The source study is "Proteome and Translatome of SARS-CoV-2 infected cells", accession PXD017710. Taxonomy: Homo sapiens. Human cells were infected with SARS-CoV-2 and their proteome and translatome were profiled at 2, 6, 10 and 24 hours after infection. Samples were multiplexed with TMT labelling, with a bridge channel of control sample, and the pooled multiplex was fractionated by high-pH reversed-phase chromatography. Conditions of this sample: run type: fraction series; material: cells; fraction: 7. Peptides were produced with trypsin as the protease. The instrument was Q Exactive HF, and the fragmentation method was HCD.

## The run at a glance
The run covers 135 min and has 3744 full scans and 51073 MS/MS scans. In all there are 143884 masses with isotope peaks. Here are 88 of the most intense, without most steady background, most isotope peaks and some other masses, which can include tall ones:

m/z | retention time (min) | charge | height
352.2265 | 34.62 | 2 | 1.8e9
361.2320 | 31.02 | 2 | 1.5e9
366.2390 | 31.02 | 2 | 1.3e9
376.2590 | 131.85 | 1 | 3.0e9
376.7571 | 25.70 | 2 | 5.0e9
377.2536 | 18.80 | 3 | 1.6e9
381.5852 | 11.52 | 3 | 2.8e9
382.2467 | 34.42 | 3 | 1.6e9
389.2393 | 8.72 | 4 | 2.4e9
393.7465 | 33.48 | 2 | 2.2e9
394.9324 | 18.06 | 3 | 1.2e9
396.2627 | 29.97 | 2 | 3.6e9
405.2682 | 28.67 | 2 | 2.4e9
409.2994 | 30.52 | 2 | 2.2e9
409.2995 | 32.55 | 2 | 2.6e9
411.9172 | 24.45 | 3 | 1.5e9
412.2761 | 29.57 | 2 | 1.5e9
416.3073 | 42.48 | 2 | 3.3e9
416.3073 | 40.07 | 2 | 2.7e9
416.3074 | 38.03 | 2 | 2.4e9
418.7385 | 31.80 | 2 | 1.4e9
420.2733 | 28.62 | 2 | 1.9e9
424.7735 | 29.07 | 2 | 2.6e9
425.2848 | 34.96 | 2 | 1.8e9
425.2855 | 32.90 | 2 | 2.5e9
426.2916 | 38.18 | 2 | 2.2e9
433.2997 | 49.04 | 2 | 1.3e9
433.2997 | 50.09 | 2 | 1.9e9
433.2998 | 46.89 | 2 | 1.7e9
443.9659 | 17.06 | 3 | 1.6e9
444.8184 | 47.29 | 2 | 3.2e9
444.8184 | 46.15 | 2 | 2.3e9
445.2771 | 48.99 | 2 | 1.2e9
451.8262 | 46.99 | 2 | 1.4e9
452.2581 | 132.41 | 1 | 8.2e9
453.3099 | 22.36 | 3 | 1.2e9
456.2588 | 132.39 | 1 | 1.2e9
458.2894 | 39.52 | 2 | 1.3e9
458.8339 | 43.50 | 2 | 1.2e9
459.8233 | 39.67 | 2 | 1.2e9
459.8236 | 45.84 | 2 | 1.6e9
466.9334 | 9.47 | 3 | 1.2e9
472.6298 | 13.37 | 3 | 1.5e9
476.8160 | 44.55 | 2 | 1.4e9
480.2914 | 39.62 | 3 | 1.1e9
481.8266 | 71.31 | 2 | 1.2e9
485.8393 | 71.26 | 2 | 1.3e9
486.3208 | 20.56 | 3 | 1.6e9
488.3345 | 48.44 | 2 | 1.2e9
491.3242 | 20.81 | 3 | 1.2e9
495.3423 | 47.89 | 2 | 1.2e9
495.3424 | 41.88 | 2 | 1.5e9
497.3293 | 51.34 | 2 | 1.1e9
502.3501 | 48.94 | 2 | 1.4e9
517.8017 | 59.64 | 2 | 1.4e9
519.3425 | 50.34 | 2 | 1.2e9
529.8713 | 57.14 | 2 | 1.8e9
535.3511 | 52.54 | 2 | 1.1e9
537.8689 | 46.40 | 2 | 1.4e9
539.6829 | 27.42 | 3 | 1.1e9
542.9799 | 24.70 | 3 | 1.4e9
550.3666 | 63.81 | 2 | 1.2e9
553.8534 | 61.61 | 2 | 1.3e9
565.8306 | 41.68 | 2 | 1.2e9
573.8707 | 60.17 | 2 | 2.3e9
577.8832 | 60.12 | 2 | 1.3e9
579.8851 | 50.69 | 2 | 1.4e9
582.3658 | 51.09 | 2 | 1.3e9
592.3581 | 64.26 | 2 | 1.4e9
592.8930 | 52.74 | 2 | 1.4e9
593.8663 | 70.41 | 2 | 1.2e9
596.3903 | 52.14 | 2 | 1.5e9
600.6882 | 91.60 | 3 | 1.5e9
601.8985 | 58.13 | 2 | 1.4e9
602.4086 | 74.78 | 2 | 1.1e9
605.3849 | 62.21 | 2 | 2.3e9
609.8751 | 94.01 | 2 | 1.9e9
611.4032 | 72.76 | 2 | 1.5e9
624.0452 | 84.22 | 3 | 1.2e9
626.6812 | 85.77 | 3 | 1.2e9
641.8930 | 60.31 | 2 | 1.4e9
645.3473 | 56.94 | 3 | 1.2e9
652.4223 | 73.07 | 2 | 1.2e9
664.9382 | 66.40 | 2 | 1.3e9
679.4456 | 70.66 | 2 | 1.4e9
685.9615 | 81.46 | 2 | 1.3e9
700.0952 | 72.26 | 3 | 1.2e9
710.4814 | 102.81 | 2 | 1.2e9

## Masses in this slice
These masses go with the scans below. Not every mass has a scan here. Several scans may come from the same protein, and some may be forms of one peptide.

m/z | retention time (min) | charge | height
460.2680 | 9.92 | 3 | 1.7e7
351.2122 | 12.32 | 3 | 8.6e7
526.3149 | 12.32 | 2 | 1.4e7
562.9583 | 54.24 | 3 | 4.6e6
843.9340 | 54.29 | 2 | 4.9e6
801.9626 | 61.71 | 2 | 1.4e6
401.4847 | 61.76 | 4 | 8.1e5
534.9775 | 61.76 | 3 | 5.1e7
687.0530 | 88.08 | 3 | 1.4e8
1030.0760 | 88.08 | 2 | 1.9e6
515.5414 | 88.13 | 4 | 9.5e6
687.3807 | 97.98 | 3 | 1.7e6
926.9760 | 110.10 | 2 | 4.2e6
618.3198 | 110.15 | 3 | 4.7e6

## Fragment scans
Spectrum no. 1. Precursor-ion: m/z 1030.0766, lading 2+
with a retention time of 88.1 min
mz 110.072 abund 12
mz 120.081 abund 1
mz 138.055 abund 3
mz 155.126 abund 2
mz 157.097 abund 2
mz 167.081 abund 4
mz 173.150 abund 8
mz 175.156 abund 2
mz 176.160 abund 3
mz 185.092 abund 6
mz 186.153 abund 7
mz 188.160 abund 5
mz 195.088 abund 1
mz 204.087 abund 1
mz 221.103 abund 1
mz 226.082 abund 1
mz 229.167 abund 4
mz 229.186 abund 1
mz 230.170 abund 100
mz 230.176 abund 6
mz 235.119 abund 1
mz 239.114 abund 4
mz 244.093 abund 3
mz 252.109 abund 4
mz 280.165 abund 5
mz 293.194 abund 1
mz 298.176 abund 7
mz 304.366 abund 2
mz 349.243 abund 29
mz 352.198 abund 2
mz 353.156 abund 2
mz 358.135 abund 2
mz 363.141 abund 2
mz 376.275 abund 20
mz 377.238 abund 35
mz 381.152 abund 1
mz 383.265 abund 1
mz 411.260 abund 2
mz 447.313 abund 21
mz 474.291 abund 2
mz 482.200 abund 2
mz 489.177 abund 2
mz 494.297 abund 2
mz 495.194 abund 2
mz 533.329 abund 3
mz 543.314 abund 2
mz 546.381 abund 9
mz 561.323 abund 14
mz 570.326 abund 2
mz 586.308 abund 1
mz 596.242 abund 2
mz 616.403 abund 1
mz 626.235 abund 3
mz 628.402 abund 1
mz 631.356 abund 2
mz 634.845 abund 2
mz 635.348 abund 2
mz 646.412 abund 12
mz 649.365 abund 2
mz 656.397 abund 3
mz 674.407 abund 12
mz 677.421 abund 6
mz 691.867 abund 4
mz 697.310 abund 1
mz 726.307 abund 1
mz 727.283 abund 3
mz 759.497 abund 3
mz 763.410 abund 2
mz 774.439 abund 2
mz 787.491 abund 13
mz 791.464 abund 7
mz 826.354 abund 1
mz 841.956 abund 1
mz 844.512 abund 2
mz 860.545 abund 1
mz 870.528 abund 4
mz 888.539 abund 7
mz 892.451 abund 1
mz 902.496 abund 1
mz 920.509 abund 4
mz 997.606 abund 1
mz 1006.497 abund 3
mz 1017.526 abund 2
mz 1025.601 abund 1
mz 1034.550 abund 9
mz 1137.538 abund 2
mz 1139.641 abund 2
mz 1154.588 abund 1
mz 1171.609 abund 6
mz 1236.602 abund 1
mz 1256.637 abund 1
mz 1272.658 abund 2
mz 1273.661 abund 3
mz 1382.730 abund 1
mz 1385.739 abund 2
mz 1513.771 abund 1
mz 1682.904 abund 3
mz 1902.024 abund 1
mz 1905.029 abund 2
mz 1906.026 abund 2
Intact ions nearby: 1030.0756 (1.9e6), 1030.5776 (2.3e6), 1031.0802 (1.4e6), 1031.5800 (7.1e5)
Interpretation: (+229.16)-FPSLLTHNENMVAK(+229.16)
Confidence: 0.99
From: Large ribosomal subunit protein uL1 (RPL10A, P62906)
Fragment matches:
ion	m/z
H immonium	110.072
F immonium	120.081
internal-PS-28	157.097
internal-PS-18	167.081
internal-PS	185.092
internal-TH-18	221.103
internal-NE-18	226.082
intact tag	230.170
internal-TH	239.114
internal-NE	244.093
internal-HN	252.109
internal-PSL-18	280.165
internal-PSL	298.176
a1	349.243
internal-LTH	352.198
internal-THN	353.156
internal-NEN	358.135
internal-HNE-18	363.141
y1	376.275
b1	377.238
internal-HNE	381.152
internal-PSLL	411.260
y2	447.313
b2	474.291
internal-THNE	482.200
internal-NENM	489.177
internal-HNEN	495.194
a3	533.329
b3-18	543.314
y3	546.381
b3	561.323
b8^2	570.326
y8^2	586.308
b9^2	634.845
b9^2 M+1	635.348
a4	646.412
internal-PSLLTH	649.365
b4-18	656.397
b4	674.407
y4	677.421
b10^2	691.867
a5	759.497
y5-17	774.439
b5	787.491
y5	791.464
y13^2	841.956
a6	860.545
b6-18	870.528
b6	888.539
y6-18	902.496
y6	920.509
a7	997.606
y7-17	1017.526
b7	1025.601
y7	1034.550
b8	1139.641
y8-17	1154.588
y8	1171.609
y9	1272.658
y9 M+1	1273.661
b10	1382.730
y10	1385.739
b11	1513.771
y13	1682.904

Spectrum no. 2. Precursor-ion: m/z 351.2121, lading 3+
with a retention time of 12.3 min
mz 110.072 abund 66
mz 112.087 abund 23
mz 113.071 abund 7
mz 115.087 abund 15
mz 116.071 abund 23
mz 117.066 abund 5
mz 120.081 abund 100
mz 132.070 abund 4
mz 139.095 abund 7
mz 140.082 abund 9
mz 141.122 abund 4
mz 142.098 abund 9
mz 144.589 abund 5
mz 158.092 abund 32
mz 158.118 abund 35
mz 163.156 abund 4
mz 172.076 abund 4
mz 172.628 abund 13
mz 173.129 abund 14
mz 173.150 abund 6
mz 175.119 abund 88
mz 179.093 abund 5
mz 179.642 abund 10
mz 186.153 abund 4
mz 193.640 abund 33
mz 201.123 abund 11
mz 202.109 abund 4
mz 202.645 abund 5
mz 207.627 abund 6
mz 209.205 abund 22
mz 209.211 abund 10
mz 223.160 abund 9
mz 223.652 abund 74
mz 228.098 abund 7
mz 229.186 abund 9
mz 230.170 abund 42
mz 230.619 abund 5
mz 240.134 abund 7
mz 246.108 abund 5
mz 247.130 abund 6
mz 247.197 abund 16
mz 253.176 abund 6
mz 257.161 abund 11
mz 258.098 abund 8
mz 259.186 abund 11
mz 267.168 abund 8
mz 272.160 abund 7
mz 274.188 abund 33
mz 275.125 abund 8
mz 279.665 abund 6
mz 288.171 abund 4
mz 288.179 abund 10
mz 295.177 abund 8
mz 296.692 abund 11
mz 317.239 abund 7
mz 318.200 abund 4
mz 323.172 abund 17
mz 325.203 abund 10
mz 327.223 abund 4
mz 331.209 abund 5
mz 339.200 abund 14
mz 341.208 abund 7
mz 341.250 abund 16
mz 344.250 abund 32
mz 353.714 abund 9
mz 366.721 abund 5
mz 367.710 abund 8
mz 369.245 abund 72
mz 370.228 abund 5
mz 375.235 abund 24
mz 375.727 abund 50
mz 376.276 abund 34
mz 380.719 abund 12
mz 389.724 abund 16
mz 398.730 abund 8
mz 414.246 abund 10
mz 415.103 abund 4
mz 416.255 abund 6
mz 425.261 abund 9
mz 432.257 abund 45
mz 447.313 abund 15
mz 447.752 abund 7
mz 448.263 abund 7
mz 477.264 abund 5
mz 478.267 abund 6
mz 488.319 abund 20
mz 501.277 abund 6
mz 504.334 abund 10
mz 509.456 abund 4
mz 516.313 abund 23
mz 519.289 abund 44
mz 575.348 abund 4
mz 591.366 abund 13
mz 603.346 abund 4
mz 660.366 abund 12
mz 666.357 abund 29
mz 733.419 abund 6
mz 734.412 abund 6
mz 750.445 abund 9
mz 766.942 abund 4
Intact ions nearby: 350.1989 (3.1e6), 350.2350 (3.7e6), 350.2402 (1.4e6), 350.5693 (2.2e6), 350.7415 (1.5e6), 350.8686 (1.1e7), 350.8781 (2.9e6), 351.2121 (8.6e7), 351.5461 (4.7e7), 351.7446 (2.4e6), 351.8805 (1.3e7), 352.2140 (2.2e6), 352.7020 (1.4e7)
Interpretation: (+229.16)-RFSGTVR
Confidence: 0.99
From: Large ribosomal subunit protein uL1 (RPL10A, P62906) (or a close relative)
Fragment matches:
ion	m/z
R-17 immonium	112.087
F immonium	120.081
y1-17	158.092
y1	175.119
b1^2	193.640
y4-18^2	207.627
internal-SGT-18	228.098
intact tag	230.170
internal-SGT	246.108
y2-17	257.161
y2	274.188
b4^2	339.200
y3	375.235
b5-18^2	380.719
b5^2	389.724
y4-18	414.246
y4	432.257
y5-18	501.277
b2-17	516.313
y5	519.289
b3-17	603.346
b4-17	660.366
y6	666.357

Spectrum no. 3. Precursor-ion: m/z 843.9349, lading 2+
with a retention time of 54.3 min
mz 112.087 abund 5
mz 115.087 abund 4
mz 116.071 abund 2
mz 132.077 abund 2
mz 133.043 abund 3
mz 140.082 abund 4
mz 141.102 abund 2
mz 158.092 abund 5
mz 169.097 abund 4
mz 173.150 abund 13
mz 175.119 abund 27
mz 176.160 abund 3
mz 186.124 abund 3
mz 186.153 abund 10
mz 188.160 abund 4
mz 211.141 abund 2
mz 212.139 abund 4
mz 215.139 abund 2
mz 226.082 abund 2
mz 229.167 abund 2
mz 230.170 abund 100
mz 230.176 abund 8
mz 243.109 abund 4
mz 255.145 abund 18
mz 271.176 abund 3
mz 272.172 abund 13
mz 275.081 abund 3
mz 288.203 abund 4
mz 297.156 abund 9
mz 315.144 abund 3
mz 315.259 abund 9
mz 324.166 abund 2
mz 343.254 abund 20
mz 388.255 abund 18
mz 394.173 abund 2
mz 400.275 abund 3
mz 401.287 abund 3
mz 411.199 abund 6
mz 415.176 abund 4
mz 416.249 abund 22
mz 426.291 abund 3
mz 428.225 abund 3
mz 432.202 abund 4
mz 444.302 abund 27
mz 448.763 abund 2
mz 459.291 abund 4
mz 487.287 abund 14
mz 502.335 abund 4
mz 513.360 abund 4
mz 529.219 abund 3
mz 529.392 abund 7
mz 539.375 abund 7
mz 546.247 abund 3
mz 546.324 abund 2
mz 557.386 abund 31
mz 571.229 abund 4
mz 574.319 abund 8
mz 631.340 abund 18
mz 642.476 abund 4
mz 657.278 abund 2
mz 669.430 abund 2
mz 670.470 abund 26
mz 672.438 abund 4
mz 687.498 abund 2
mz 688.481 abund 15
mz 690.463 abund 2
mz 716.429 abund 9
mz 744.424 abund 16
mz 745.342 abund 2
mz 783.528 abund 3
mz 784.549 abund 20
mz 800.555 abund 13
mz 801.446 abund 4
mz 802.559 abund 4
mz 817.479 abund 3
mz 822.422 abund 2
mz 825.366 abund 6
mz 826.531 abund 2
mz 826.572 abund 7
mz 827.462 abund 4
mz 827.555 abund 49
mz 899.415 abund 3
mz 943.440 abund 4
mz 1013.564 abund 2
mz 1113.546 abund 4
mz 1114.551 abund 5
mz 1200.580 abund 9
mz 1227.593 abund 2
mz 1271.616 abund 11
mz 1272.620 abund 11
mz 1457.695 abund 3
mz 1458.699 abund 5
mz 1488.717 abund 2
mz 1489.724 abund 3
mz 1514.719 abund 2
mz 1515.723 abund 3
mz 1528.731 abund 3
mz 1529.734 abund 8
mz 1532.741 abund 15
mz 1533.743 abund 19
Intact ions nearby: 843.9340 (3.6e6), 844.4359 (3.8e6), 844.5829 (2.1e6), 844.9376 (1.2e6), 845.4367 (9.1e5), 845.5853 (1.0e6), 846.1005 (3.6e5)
Interpretation: (+229.16)-WASGLTPAQNC(+57.02)PR
Confidence: 0.99
From: Tapasin (TAPBP, O15533)
Fragment matches:
ion	m/z
R-17 immonium	112.087
C(cam) immonium	133.043
y1-17	158.092
y1	175.119
intact tag	230.170
y2-17	255.145
y2	272.172
internal-PAQ	297.156
a1	388.255
internal-PAQN	411.199
y3-17	415.176
b1	416.249
y3	432.202
a2	459.291
b2	487.287
y4-17	529.219
y4	546.247
a3	546.324
internal-PAQNC(+57.02)	571.229
b3	574.319
b4	631.340
y5-17	657.278
a5	716.429
b5	744.424
y6	745.342
y7-17	825.366
b6-18	827.462
y8	943.440
b8	1013.564
y10	1113.546
y10 M+1	1114.551
y11	1200.580
y12	1271.616
y12 M+1	1272.620

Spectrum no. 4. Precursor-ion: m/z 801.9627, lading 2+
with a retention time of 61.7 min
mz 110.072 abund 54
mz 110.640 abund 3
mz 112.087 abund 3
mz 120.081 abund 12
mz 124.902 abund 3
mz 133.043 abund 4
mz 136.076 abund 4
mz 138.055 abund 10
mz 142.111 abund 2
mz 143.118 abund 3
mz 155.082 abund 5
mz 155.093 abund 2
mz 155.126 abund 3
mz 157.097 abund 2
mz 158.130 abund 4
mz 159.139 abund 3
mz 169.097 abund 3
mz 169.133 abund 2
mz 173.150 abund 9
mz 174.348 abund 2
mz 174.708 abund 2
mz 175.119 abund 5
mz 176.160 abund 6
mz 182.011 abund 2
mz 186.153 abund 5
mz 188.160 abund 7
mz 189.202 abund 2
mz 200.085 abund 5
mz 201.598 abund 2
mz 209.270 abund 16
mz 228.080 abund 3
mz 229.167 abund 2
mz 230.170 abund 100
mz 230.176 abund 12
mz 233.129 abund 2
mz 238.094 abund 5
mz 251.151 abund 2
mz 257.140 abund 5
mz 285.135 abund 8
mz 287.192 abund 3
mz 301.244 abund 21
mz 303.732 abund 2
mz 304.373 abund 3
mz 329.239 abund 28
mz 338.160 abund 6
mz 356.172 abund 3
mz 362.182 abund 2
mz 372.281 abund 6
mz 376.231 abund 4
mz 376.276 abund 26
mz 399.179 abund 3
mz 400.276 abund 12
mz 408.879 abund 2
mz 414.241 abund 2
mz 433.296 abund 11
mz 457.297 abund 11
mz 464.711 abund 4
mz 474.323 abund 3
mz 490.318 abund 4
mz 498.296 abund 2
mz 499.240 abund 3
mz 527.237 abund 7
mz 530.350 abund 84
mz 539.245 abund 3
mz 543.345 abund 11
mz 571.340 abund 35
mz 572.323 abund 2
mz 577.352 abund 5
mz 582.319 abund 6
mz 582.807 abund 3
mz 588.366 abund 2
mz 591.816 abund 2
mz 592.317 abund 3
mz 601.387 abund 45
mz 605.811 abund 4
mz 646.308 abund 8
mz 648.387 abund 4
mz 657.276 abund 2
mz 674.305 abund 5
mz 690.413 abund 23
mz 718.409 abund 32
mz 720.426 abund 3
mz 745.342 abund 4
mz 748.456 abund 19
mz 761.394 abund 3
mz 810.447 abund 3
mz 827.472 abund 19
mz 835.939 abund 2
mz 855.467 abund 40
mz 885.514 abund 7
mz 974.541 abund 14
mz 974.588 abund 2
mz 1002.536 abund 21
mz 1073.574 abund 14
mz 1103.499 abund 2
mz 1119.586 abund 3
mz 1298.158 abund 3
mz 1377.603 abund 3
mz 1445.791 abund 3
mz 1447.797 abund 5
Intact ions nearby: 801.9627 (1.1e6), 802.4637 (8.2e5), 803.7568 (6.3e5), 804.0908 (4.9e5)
Interpretation: (+229.16)-VAGNFHFAPGK(+229.16)
Confidence: 0.99
From: Endoplasmic reticulum-Golgi intermediate compartment protein 3 (ERGIC3, Q9Y282)
Fragment matches:
ion	m/z
H immonium	110.072
F immonium	120.081
internal-PG	155.082
internal-AP	169.097
intact tag	230.170
internal-FH-28	257.140
internal-FH	285.135
a1	301.244
b1	329.239
internal-HFA	356.172
a2	372.281
y1	376.276
internal-NFH	399.179
b2	400.276
y2	433.296
b3	457.297
y3	530.350
a4	543.345
b4	571.340
y4	601.387
b10-17^2	605.811
a5	690.413
b5	718.409
y5	748.456
a6	827.472
b6	855.467
y6	885.514
a7	974.541
b7	1002.536
b8	1073.574
Likely interfering peptide: (+229.16)-TNHIGHTGYLNTVTVSPDGSLC(+57.02)ASGGK(+229.16)/4 at m/z 801.17, with y3 490.318, y4 577.352, b3 582.319, y5 648.387

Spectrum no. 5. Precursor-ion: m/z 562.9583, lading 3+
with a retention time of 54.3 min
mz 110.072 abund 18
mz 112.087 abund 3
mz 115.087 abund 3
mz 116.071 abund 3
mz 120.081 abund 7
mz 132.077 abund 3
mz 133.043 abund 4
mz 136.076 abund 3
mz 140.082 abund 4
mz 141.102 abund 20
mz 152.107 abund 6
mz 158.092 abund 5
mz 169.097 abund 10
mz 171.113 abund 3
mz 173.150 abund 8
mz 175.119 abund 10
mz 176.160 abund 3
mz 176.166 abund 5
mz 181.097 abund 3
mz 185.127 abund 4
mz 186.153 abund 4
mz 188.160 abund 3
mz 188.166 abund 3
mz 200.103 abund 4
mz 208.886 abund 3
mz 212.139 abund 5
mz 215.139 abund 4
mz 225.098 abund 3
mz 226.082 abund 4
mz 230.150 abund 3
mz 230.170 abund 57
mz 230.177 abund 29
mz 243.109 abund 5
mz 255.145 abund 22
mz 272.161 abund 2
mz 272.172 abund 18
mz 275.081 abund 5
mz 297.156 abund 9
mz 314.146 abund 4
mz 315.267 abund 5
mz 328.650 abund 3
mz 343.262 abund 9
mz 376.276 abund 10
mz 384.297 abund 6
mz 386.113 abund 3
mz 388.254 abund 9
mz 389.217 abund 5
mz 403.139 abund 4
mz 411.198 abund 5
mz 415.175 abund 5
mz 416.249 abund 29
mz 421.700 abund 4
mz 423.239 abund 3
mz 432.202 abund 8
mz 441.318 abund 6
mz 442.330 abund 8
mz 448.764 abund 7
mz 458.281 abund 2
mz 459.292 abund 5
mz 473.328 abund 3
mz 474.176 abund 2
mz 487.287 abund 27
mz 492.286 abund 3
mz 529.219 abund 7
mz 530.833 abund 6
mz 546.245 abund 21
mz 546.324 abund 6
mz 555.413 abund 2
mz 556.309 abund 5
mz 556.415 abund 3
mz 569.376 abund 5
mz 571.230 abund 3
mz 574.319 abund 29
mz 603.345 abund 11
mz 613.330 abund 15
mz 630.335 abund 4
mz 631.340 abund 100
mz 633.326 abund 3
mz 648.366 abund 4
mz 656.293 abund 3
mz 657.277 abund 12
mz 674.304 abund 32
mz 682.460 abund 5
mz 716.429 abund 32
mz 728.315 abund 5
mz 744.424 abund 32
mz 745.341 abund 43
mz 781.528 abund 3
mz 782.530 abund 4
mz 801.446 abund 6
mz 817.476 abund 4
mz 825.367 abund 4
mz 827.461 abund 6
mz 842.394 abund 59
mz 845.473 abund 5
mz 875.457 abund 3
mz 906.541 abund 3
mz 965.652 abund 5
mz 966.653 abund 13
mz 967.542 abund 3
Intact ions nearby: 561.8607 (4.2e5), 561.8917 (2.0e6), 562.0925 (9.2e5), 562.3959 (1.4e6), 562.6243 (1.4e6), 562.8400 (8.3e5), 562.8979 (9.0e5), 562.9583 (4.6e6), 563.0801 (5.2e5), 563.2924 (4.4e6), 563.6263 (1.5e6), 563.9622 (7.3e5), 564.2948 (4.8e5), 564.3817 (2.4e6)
Same neutral mass as scan 3, at another charge and at about the same time. Shared peaks include scan 3's b3, b4, b5, y1, y2, y3, y4 and y6.
Interpretation: (+229.16)-WASGLTPAQNC(+57.02)PR
Confidence: 0.99
From: Tapasin (TAPBP, O15533)
Fragment matches:
ion	m/z
R-17 immonium	112.087
C(cam) immonium	133.043
internal-PA-28	141.102
y1-17	158.092
internal-PA	169.097
internal-GL	171.113
y1	175.119
internal-AQ	200.103
internal-LT	215.139
intact tag	230.170
internal-QN	243.109
y2-17	255.145
internal-GLT	272.161
y2	272.172
internal-NC(+57.02)	275.081
internal-PAQ	297.156
internal-AQN	314.146
a1	388.254
internal-QNC(+57.02)	403.139
internal-PAQN	411.198
y3-17	415.175
b1	416.249
y7^2	421.700
y3	432.202
a2	459.292
internal-AQNC(+57.02)	474.176
b2	487.287
y4-17	529.219
y4	546.245
a3	546.324
b3-18	556.309
internal-PAQNC(+57.02)	571.230
b3	574.319
a4	603.345
b4-18	613.330
b4	631.340
y5-17	657.277
y5	674.304
a5	716.429
y6-17	728.315
b5	744.424
y6	745.341
a6	817.476
y7-17	825.367
b6-18	827.461
y7	842.394
b6	845.473

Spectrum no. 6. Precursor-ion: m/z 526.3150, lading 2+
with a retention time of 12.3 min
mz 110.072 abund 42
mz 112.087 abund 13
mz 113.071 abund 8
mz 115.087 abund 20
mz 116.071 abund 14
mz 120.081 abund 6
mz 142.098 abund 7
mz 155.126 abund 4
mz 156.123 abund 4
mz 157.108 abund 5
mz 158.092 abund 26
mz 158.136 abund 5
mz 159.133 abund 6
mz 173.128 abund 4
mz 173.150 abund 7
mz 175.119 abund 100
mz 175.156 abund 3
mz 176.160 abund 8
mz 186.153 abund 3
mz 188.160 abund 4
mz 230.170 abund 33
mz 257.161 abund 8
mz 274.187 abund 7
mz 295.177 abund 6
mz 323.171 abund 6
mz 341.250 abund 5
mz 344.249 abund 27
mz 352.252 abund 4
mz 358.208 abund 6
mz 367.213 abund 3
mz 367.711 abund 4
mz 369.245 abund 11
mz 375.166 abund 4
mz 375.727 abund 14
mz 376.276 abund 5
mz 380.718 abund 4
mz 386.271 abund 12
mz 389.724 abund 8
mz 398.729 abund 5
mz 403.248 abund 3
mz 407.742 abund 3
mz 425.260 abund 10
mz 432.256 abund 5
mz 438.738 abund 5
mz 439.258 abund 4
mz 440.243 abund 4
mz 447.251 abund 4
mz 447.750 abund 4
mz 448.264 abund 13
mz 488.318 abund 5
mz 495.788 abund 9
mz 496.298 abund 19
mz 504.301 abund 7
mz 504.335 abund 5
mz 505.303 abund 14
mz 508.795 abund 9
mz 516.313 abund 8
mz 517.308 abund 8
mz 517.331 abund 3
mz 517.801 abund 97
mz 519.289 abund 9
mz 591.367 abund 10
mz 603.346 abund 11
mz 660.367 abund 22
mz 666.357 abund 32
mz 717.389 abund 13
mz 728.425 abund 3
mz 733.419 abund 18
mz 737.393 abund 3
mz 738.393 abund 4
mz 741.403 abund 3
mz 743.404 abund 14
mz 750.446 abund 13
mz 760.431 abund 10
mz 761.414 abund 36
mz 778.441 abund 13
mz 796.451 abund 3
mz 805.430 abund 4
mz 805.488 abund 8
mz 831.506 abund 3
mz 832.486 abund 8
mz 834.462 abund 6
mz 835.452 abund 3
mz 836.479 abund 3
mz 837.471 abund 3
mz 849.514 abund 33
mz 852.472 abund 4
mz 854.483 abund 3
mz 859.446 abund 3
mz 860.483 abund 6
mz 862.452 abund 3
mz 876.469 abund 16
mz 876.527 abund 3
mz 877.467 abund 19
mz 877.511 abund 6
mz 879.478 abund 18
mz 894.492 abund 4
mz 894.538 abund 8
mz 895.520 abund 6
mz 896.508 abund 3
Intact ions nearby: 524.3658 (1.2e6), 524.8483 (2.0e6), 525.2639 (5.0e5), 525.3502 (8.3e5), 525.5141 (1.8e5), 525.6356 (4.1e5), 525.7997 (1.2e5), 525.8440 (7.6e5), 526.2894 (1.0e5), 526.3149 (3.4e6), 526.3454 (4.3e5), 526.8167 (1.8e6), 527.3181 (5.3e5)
The same neutral mass as scan 2, at another charge and at about the same time. The peaks in common include that scan's b5^2, y1, y2, y4, y5 and y6.
Interpretation: (+229.16)-RFSGTVR
Confidence: 0.95
From: Large ribosomal subunit protein uL1 (RPL10A, P62906) (or a close relative)
Fragment matches:
ion	m/z
R-17 immonium	112.087
F immonium	120.081
y1-18	157.108
y1-17	158.092
y1	175.119
intact tag	230.170
y2-17	257.161
y2	274.187
y3-17	358.208
b5-18^2	380.718
b1	386.271
b5^2	389.724
y4	432.256
b6^2	439.258
b2-17	516.313
precursor-18^2	517.308
precursor-17^2	517.801
y5	519.289
b3-17	603.346
b4-17	660.367
y6	666.357
a5	750.446
b5-18	760.431
b5-17	761.414
b5	778.441
a6	849.514
b6-17	860.483
b6	877.511

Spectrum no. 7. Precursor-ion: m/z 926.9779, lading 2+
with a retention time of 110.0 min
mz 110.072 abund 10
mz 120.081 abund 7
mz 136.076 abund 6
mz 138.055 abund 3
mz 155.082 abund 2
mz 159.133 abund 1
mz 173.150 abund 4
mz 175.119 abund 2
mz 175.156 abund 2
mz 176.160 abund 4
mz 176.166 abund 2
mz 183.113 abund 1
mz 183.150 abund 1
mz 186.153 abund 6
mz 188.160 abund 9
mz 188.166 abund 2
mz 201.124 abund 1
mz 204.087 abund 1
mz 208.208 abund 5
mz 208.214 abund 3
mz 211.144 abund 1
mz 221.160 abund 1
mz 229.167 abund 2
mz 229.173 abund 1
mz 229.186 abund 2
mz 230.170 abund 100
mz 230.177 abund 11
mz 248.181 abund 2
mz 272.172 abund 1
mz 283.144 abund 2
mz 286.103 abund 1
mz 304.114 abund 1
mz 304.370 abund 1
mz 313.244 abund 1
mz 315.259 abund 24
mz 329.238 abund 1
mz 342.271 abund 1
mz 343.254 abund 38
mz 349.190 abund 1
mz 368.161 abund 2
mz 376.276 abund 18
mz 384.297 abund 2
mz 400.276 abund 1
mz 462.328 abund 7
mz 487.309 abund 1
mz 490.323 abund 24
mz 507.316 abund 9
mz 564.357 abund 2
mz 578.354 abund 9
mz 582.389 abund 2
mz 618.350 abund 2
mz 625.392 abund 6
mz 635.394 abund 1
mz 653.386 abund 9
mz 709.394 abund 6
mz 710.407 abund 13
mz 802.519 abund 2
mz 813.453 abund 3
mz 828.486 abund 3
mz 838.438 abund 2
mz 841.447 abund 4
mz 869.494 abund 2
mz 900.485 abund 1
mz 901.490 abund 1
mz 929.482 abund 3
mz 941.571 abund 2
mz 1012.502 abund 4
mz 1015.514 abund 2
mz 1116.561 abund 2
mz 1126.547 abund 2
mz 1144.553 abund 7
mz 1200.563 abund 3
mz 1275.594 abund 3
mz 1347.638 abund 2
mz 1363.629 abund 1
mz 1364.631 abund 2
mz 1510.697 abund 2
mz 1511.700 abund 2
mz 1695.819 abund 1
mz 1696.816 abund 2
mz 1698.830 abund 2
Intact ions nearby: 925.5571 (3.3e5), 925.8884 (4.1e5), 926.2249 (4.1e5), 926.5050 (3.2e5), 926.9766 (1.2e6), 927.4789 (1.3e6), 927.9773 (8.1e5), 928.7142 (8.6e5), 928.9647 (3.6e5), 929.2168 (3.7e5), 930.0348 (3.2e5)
Interpretation: (+229.16)-LFYGMSSEMAMK(+229.16)
Confidence: 0.99
From: GMP reductase 2 (GMPR2, Q9P2T1)
Fragment matches:
ion	m/z
F immonium	120.081
Y immonium	136.076
intact tag	230.170
internal-SSE-18	286.103
internal-SSE	304.114
a1	315.259
b1	343.254
internal-FYG	368.161
y1	376.276
a2	462.328
b2	490.323
y2	507.316
y3	578.354
a3	625.392
b3	653.386
y4	709.394
b4	710.407
a5	813.453
y5	838.438
b5	841.447
y7	1012.502
b7	1015.514
a8	1116.561
b8-18	1126.547
b8	1144.553
y9	1200.563
b9	1275.594
y10	1363.629
y11	1510.697
y11 M+1	1511.700

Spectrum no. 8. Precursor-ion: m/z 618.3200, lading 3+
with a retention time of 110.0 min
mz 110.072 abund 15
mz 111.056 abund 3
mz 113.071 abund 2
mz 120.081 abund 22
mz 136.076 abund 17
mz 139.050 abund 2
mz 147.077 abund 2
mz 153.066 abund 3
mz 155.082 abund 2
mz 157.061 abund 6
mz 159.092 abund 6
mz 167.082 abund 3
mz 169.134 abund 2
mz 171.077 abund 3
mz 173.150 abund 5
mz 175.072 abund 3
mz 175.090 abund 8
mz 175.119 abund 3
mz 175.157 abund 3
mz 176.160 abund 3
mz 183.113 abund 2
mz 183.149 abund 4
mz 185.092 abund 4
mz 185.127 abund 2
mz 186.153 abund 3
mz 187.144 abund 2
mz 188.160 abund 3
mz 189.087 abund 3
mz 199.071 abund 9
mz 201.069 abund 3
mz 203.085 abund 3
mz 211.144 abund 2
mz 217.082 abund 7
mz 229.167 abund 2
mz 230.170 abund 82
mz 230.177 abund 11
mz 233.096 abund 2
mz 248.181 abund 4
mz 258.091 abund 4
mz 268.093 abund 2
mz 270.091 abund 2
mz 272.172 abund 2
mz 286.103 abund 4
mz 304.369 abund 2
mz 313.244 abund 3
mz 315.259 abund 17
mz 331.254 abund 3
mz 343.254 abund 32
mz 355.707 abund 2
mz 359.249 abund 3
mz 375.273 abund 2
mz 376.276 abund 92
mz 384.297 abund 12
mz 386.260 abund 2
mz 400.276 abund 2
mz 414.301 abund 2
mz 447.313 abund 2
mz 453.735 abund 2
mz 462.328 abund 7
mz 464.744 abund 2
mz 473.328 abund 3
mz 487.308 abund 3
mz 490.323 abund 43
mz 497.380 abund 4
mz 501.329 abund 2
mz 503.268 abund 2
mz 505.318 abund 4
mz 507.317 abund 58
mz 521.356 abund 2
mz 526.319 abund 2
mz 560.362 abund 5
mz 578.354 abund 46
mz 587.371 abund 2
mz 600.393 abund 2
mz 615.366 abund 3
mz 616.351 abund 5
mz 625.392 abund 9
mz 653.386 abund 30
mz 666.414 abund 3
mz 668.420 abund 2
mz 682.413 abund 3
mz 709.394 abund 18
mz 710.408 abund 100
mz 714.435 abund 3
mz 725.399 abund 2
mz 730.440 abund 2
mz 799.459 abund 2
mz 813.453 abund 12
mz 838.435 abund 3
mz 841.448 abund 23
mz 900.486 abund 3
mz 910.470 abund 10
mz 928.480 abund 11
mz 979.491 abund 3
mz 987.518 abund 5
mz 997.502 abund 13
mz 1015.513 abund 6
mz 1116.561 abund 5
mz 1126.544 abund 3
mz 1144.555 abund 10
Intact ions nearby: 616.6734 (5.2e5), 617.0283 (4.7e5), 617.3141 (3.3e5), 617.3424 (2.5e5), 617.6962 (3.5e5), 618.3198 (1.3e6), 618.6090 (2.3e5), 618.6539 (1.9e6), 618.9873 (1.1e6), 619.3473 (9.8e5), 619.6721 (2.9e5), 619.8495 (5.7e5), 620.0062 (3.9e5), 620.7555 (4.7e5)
The same neutral mass as scan 7, at another charge and at about the same time. The peaks in common include that scan's b5, b7, b8, y1, y2, y3, y4 and y5.
Interpretation: (+229.16)-LFYGMSSEMAMK(+229.16)
Confidence: 0.99
From: GMP reductase 2 (GMPR2, Q9P2T1)
Fragment matches:
ion	m/z
F immonium	120.081
Y immonium	136.076
internal-SS-28	147.077
internal-SS-18	157.061
internal-SS	175.072
internal-MA-28	175.090
internal-SE-28	189.087
internal-SE-18	199.071
internal-MA	203.085
internal-SE	217.082
intact tag	230.170
a1	315.259
b1	343.254
y1-17	359.249
y1	376.276
a2	462.328
b2	490.323
y2	507.317
y3	578.354
a3	625.392
b3	653.386
a4	682.413
y4	709.394
b4	710.408
a5	813.453
y5	838.435
b5	841.448
a6	900.486
b6-18	910.470
b6	928.480
a7	987.518
b7-18	997.502
b7	1015.513
a8	1116.561
b8-18	1126.544
b8	1144.555

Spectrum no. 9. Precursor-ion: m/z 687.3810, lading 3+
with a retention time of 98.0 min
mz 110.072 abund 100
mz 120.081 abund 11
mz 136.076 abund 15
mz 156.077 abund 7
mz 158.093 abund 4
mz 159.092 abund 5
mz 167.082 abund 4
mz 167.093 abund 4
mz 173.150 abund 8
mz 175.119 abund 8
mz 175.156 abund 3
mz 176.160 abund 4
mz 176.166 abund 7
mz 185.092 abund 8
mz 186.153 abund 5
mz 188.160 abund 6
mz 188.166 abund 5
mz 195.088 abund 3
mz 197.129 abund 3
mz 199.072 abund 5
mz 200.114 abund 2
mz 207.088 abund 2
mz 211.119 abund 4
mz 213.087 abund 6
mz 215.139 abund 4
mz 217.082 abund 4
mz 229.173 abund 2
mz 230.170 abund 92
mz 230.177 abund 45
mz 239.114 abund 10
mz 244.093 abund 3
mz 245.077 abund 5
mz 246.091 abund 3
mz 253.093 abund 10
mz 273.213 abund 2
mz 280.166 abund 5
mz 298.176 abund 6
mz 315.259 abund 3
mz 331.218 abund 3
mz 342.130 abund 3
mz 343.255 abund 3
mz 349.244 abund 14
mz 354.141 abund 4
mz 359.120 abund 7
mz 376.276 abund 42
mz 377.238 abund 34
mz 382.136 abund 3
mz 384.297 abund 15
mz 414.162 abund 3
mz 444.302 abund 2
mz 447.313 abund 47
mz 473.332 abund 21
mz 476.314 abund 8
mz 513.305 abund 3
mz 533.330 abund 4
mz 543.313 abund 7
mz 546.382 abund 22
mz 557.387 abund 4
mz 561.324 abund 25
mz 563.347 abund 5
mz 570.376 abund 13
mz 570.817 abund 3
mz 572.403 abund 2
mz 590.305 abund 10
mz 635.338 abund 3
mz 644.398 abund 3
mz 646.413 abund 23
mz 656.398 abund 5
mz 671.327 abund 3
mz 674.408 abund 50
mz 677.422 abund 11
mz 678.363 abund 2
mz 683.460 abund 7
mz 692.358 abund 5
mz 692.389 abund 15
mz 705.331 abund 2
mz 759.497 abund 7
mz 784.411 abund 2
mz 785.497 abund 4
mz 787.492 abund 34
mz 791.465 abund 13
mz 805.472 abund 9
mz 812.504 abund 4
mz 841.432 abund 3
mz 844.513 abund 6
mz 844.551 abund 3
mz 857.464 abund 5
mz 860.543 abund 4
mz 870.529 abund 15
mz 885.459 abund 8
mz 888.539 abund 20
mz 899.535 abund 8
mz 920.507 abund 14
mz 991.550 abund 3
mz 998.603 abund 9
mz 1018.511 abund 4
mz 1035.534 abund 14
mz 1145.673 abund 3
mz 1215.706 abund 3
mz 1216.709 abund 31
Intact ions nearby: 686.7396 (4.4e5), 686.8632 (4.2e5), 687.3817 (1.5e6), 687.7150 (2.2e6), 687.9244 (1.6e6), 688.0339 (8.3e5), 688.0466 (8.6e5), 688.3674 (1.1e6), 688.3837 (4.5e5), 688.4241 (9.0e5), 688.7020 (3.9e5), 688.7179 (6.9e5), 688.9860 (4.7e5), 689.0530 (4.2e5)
Relative to scan 1, the neutral mass is about 0.98 Da heavier. The peaks in common include that scan's b5, b6, y1, y2, y3, y4, y5 and y6. Moved by the same mass, divided by the ion's charge: scan 1's b8^2 to 570.817, b9^2 to 635.338, b10^2 to 692.358, y7 to 1035.534.
Interpretation: (+229.16)-FPSLLTHN(+0.98)ENMVAK(+229.16)
Confidence: 0.99
From: Large ribosomal subunit protein uL1 (RPL10A, P62906)
Fragment matches:
ion	m/z
H immonium	110.072
F immonium	120.081
internal-PS-18	167.082
internal-PS	185.092
internal-LT-18	197.129
internal-TH-28	211.119
internal-LT	215.139
internal-N(+0.98)E-28	217.082
intact tag	230.170
internal-TH	239.114
internal-EN	244.093
internal-N(+0.98)E	245.077
internal-NM	246.091
internal-HN(+0.98)	253.093
internal-PSL-18	280.166
internal-PSL	298.176
a1	349.244
internal-THN(+0.98)	354.141
internal-N(+0.98)EN	359.120
y1	376.276
b1	377.238
internal-HN(+0.98)E	382.136
y2	447.313
b7^2	513.305
a3	533.330
b3-18	543.313
y3	546.382
b3	561.324
b8^2	570.817
b9^2	635.338
a4	646.413
b4-18	656.398
b4	674.408
y4	677.422
b10^2	692.358
a5	759.497
b5	787.492
y5	791.465
a6	860.543
b6-18	870.529
b6	888.539
y6	920.507
y7-17	1018.511
y7	1035.534

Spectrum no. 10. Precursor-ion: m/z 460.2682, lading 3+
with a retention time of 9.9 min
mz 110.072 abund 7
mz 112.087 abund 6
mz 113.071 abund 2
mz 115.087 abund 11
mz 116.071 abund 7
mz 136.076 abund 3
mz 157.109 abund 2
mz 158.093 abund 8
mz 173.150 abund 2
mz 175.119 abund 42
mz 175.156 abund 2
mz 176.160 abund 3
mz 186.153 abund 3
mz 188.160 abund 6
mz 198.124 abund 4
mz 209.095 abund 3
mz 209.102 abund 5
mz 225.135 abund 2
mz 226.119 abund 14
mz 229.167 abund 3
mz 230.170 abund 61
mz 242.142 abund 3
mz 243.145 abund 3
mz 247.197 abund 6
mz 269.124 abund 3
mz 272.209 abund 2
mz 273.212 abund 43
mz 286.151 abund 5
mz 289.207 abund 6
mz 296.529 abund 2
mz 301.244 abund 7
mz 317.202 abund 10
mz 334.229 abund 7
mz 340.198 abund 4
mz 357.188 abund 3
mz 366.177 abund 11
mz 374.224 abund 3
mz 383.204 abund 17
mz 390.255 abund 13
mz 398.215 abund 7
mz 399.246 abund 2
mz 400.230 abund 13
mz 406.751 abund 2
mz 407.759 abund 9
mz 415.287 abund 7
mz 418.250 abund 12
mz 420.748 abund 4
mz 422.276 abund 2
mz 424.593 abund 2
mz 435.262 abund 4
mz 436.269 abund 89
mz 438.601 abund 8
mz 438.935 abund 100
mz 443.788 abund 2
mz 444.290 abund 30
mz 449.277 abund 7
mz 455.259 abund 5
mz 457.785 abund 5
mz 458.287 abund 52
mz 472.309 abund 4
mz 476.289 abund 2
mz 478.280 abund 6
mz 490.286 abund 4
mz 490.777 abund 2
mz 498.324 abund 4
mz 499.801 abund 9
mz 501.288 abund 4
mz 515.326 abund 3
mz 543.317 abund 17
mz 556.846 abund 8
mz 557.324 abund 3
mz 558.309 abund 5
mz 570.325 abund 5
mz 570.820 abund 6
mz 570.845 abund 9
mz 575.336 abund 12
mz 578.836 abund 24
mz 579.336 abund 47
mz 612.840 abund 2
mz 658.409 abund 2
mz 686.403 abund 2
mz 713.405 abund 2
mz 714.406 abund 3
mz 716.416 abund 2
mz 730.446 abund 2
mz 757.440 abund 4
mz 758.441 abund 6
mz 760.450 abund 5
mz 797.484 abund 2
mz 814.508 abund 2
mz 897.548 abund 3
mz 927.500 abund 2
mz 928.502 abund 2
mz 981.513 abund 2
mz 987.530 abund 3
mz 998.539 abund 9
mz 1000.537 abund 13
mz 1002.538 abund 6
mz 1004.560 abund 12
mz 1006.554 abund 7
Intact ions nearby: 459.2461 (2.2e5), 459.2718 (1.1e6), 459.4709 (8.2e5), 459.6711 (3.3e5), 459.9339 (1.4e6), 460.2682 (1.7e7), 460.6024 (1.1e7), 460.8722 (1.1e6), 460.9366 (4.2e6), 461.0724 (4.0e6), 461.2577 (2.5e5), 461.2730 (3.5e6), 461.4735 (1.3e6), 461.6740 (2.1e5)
Interpretation: (+229.16)-STM(+15.99)GK(+229.16)PQR
Confidence: 0.90
From: Large ribosomal subunit protein uL1 (RPL10A, P62906)
Fragment matches:
ion	m/z
R-17 immonium	112.087
y1-18	157.109
y1-17	158.093
y1	175.119
intact tag	230.170
y2-17	286.151
a1	289.207
b1	317.202
y3-17	383.204
a2	390.255
y5-17^2	399.246
y3	400.230
y5^2	407.759
b2	418.250
precursor-64^3	438.935
b5^2	490.286
b3-64	501.288
b4-64	558.309
y5-17	797.484
y5	814.508
y6-64	897.548

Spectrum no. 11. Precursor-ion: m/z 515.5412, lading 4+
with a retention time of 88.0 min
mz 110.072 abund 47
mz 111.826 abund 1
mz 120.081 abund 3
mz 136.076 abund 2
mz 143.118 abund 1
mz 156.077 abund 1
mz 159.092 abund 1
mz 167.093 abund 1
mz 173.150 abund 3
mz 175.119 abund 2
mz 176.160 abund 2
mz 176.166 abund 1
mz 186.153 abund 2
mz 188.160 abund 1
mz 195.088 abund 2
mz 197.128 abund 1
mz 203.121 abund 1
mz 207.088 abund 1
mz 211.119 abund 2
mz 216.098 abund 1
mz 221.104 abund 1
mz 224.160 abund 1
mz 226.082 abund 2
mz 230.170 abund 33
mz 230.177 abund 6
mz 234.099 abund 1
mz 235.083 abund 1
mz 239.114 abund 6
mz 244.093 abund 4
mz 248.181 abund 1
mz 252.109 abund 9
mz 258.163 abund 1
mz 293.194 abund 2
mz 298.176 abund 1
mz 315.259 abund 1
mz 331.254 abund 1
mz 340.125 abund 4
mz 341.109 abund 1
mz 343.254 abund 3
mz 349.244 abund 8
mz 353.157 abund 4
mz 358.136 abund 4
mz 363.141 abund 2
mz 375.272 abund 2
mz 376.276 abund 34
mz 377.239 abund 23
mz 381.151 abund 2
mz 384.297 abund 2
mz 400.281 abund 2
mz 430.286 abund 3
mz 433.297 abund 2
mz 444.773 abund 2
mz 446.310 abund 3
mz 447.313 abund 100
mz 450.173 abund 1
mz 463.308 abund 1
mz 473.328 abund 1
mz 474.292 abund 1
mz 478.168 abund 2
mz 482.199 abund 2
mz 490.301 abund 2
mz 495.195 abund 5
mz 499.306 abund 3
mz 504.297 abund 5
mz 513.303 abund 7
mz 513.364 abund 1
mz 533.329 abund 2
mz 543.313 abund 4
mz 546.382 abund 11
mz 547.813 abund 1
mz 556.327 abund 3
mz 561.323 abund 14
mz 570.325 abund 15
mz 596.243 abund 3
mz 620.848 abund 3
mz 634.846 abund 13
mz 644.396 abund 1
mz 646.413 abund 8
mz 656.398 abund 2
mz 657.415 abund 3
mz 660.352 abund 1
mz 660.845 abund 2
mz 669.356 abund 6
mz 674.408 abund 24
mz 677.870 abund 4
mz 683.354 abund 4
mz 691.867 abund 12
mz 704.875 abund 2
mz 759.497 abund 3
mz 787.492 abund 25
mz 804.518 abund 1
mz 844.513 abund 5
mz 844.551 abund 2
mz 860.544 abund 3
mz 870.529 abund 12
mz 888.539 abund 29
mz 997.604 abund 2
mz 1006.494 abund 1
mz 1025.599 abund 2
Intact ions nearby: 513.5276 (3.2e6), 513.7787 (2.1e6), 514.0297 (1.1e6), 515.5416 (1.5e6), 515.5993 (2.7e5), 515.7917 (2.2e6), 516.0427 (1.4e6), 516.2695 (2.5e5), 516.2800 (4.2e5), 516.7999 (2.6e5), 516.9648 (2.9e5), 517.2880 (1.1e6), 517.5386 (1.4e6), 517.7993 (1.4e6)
Same neutral mass as scan 1, in a different charge state and at about the same time. Shared peaks include that scan's b6, b7, b8^2, b9^2, b10^2, y1, y2 and y3.
Interpretation: (+229.16)-FPSLLTHNENMVAK(+229.16)
Confidence: 0.99
From: Large ribosomal subunit protein uL1 (RPL10A, P62906)
Fragment matches:
ion	m/z
H immonium	110.072
F immonium	120.081
internal-TH-28	211.119
internal-NE-28	216.098
internal-TH-18	221.104
y2^2	224.160
internal-NE-18	226.082
intact tag	230.170
internal-TH	239.114
internal-NE	244.093
internal-HN	252.109
internal-PSL	298.176
internal-NEN-18	340.125
a1	349.244
internal-THN	353.157
internal-NEN	358.136
internal-HNE-18	363.141
y1	376.276
b1	377.239
internal-HNE	381.151
y2-17	430.286
y2	447.313
b2	474.292
internal-THNE	482.199
internal-HNEN	495.195
b7-18^2	504.297
b7^2	513.303
a3	533.329
b3-18	543.313
y3	546.382
b3	561.323
b8^2	570.325
b9^2	634.846
a4	646.413
b4-18	656.398
b4	674.408
b10-17^2	683.354
b10^2	691.867
a5	759.497
b5	787.492
a6	860.544
b6-18	870.529
b6	888.539
a7	997.604
b7	1025.599

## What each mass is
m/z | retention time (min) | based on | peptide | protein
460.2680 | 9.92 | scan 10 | (+229.16)-STM(+15.99)GK(+229.16)PQR | RPL10A
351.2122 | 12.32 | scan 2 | (+229.16)-RFSGTVR | RPL10A (or a close relative)
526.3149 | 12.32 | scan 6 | (+229.16)-RFSGTVR | RPL10A (or a close relative)
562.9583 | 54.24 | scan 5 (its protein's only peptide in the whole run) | (+229.16)-WASGLTPAQNC(+57.02)PR | TAPBP (rests on one peptide)
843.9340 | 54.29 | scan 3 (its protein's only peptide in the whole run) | (+229.16)-WASGLTPAQNC(+57.02)PR | TAPBP (rests on one peptide)
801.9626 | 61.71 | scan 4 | (+229.16)-VAGNFHFAPGK(+229.16) | ERGIC3
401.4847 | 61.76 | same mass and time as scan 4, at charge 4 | (+229.16)-VAGNFHFAPGK(+229.16) | ERGIC3
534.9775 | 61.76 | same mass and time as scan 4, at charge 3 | (+229.16)-VAGNFHFAPGK(+229.16) | ERGIC3
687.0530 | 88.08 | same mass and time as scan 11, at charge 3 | (+229.16)-FPSLLTHNENMVAK(+229.16) | RPL10A
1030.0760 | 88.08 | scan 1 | (+229.16)-FPSLLTHNENMVAK(+229.16) | RPL10A
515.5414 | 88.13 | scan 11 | (+229.16)-FPSLLTHNENMVAK(+229.16) | RPL10A
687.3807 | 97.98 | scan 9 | (+229.16)-FPSLLTHN(+0.98)ENMVAK(+229.16) | RPL10A
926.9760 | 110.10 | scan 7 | (+229.16)-LFYGMSSEMAMK(+229.16) | GMPR2
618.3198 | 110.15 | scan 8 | (+229.16)-LFYGMSSEMAMK(+229.16) | GMPR2

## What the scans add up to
- Scans 1, 2, 6, 9, 10 and 11: 3 peptides of Large ribosomal subunit protein uL1 (RPL10A, P62906). These scans cover residues 48-54, 134-147 and 208-215 of its 217 residues. 1 of the peptides could also come from a close relative.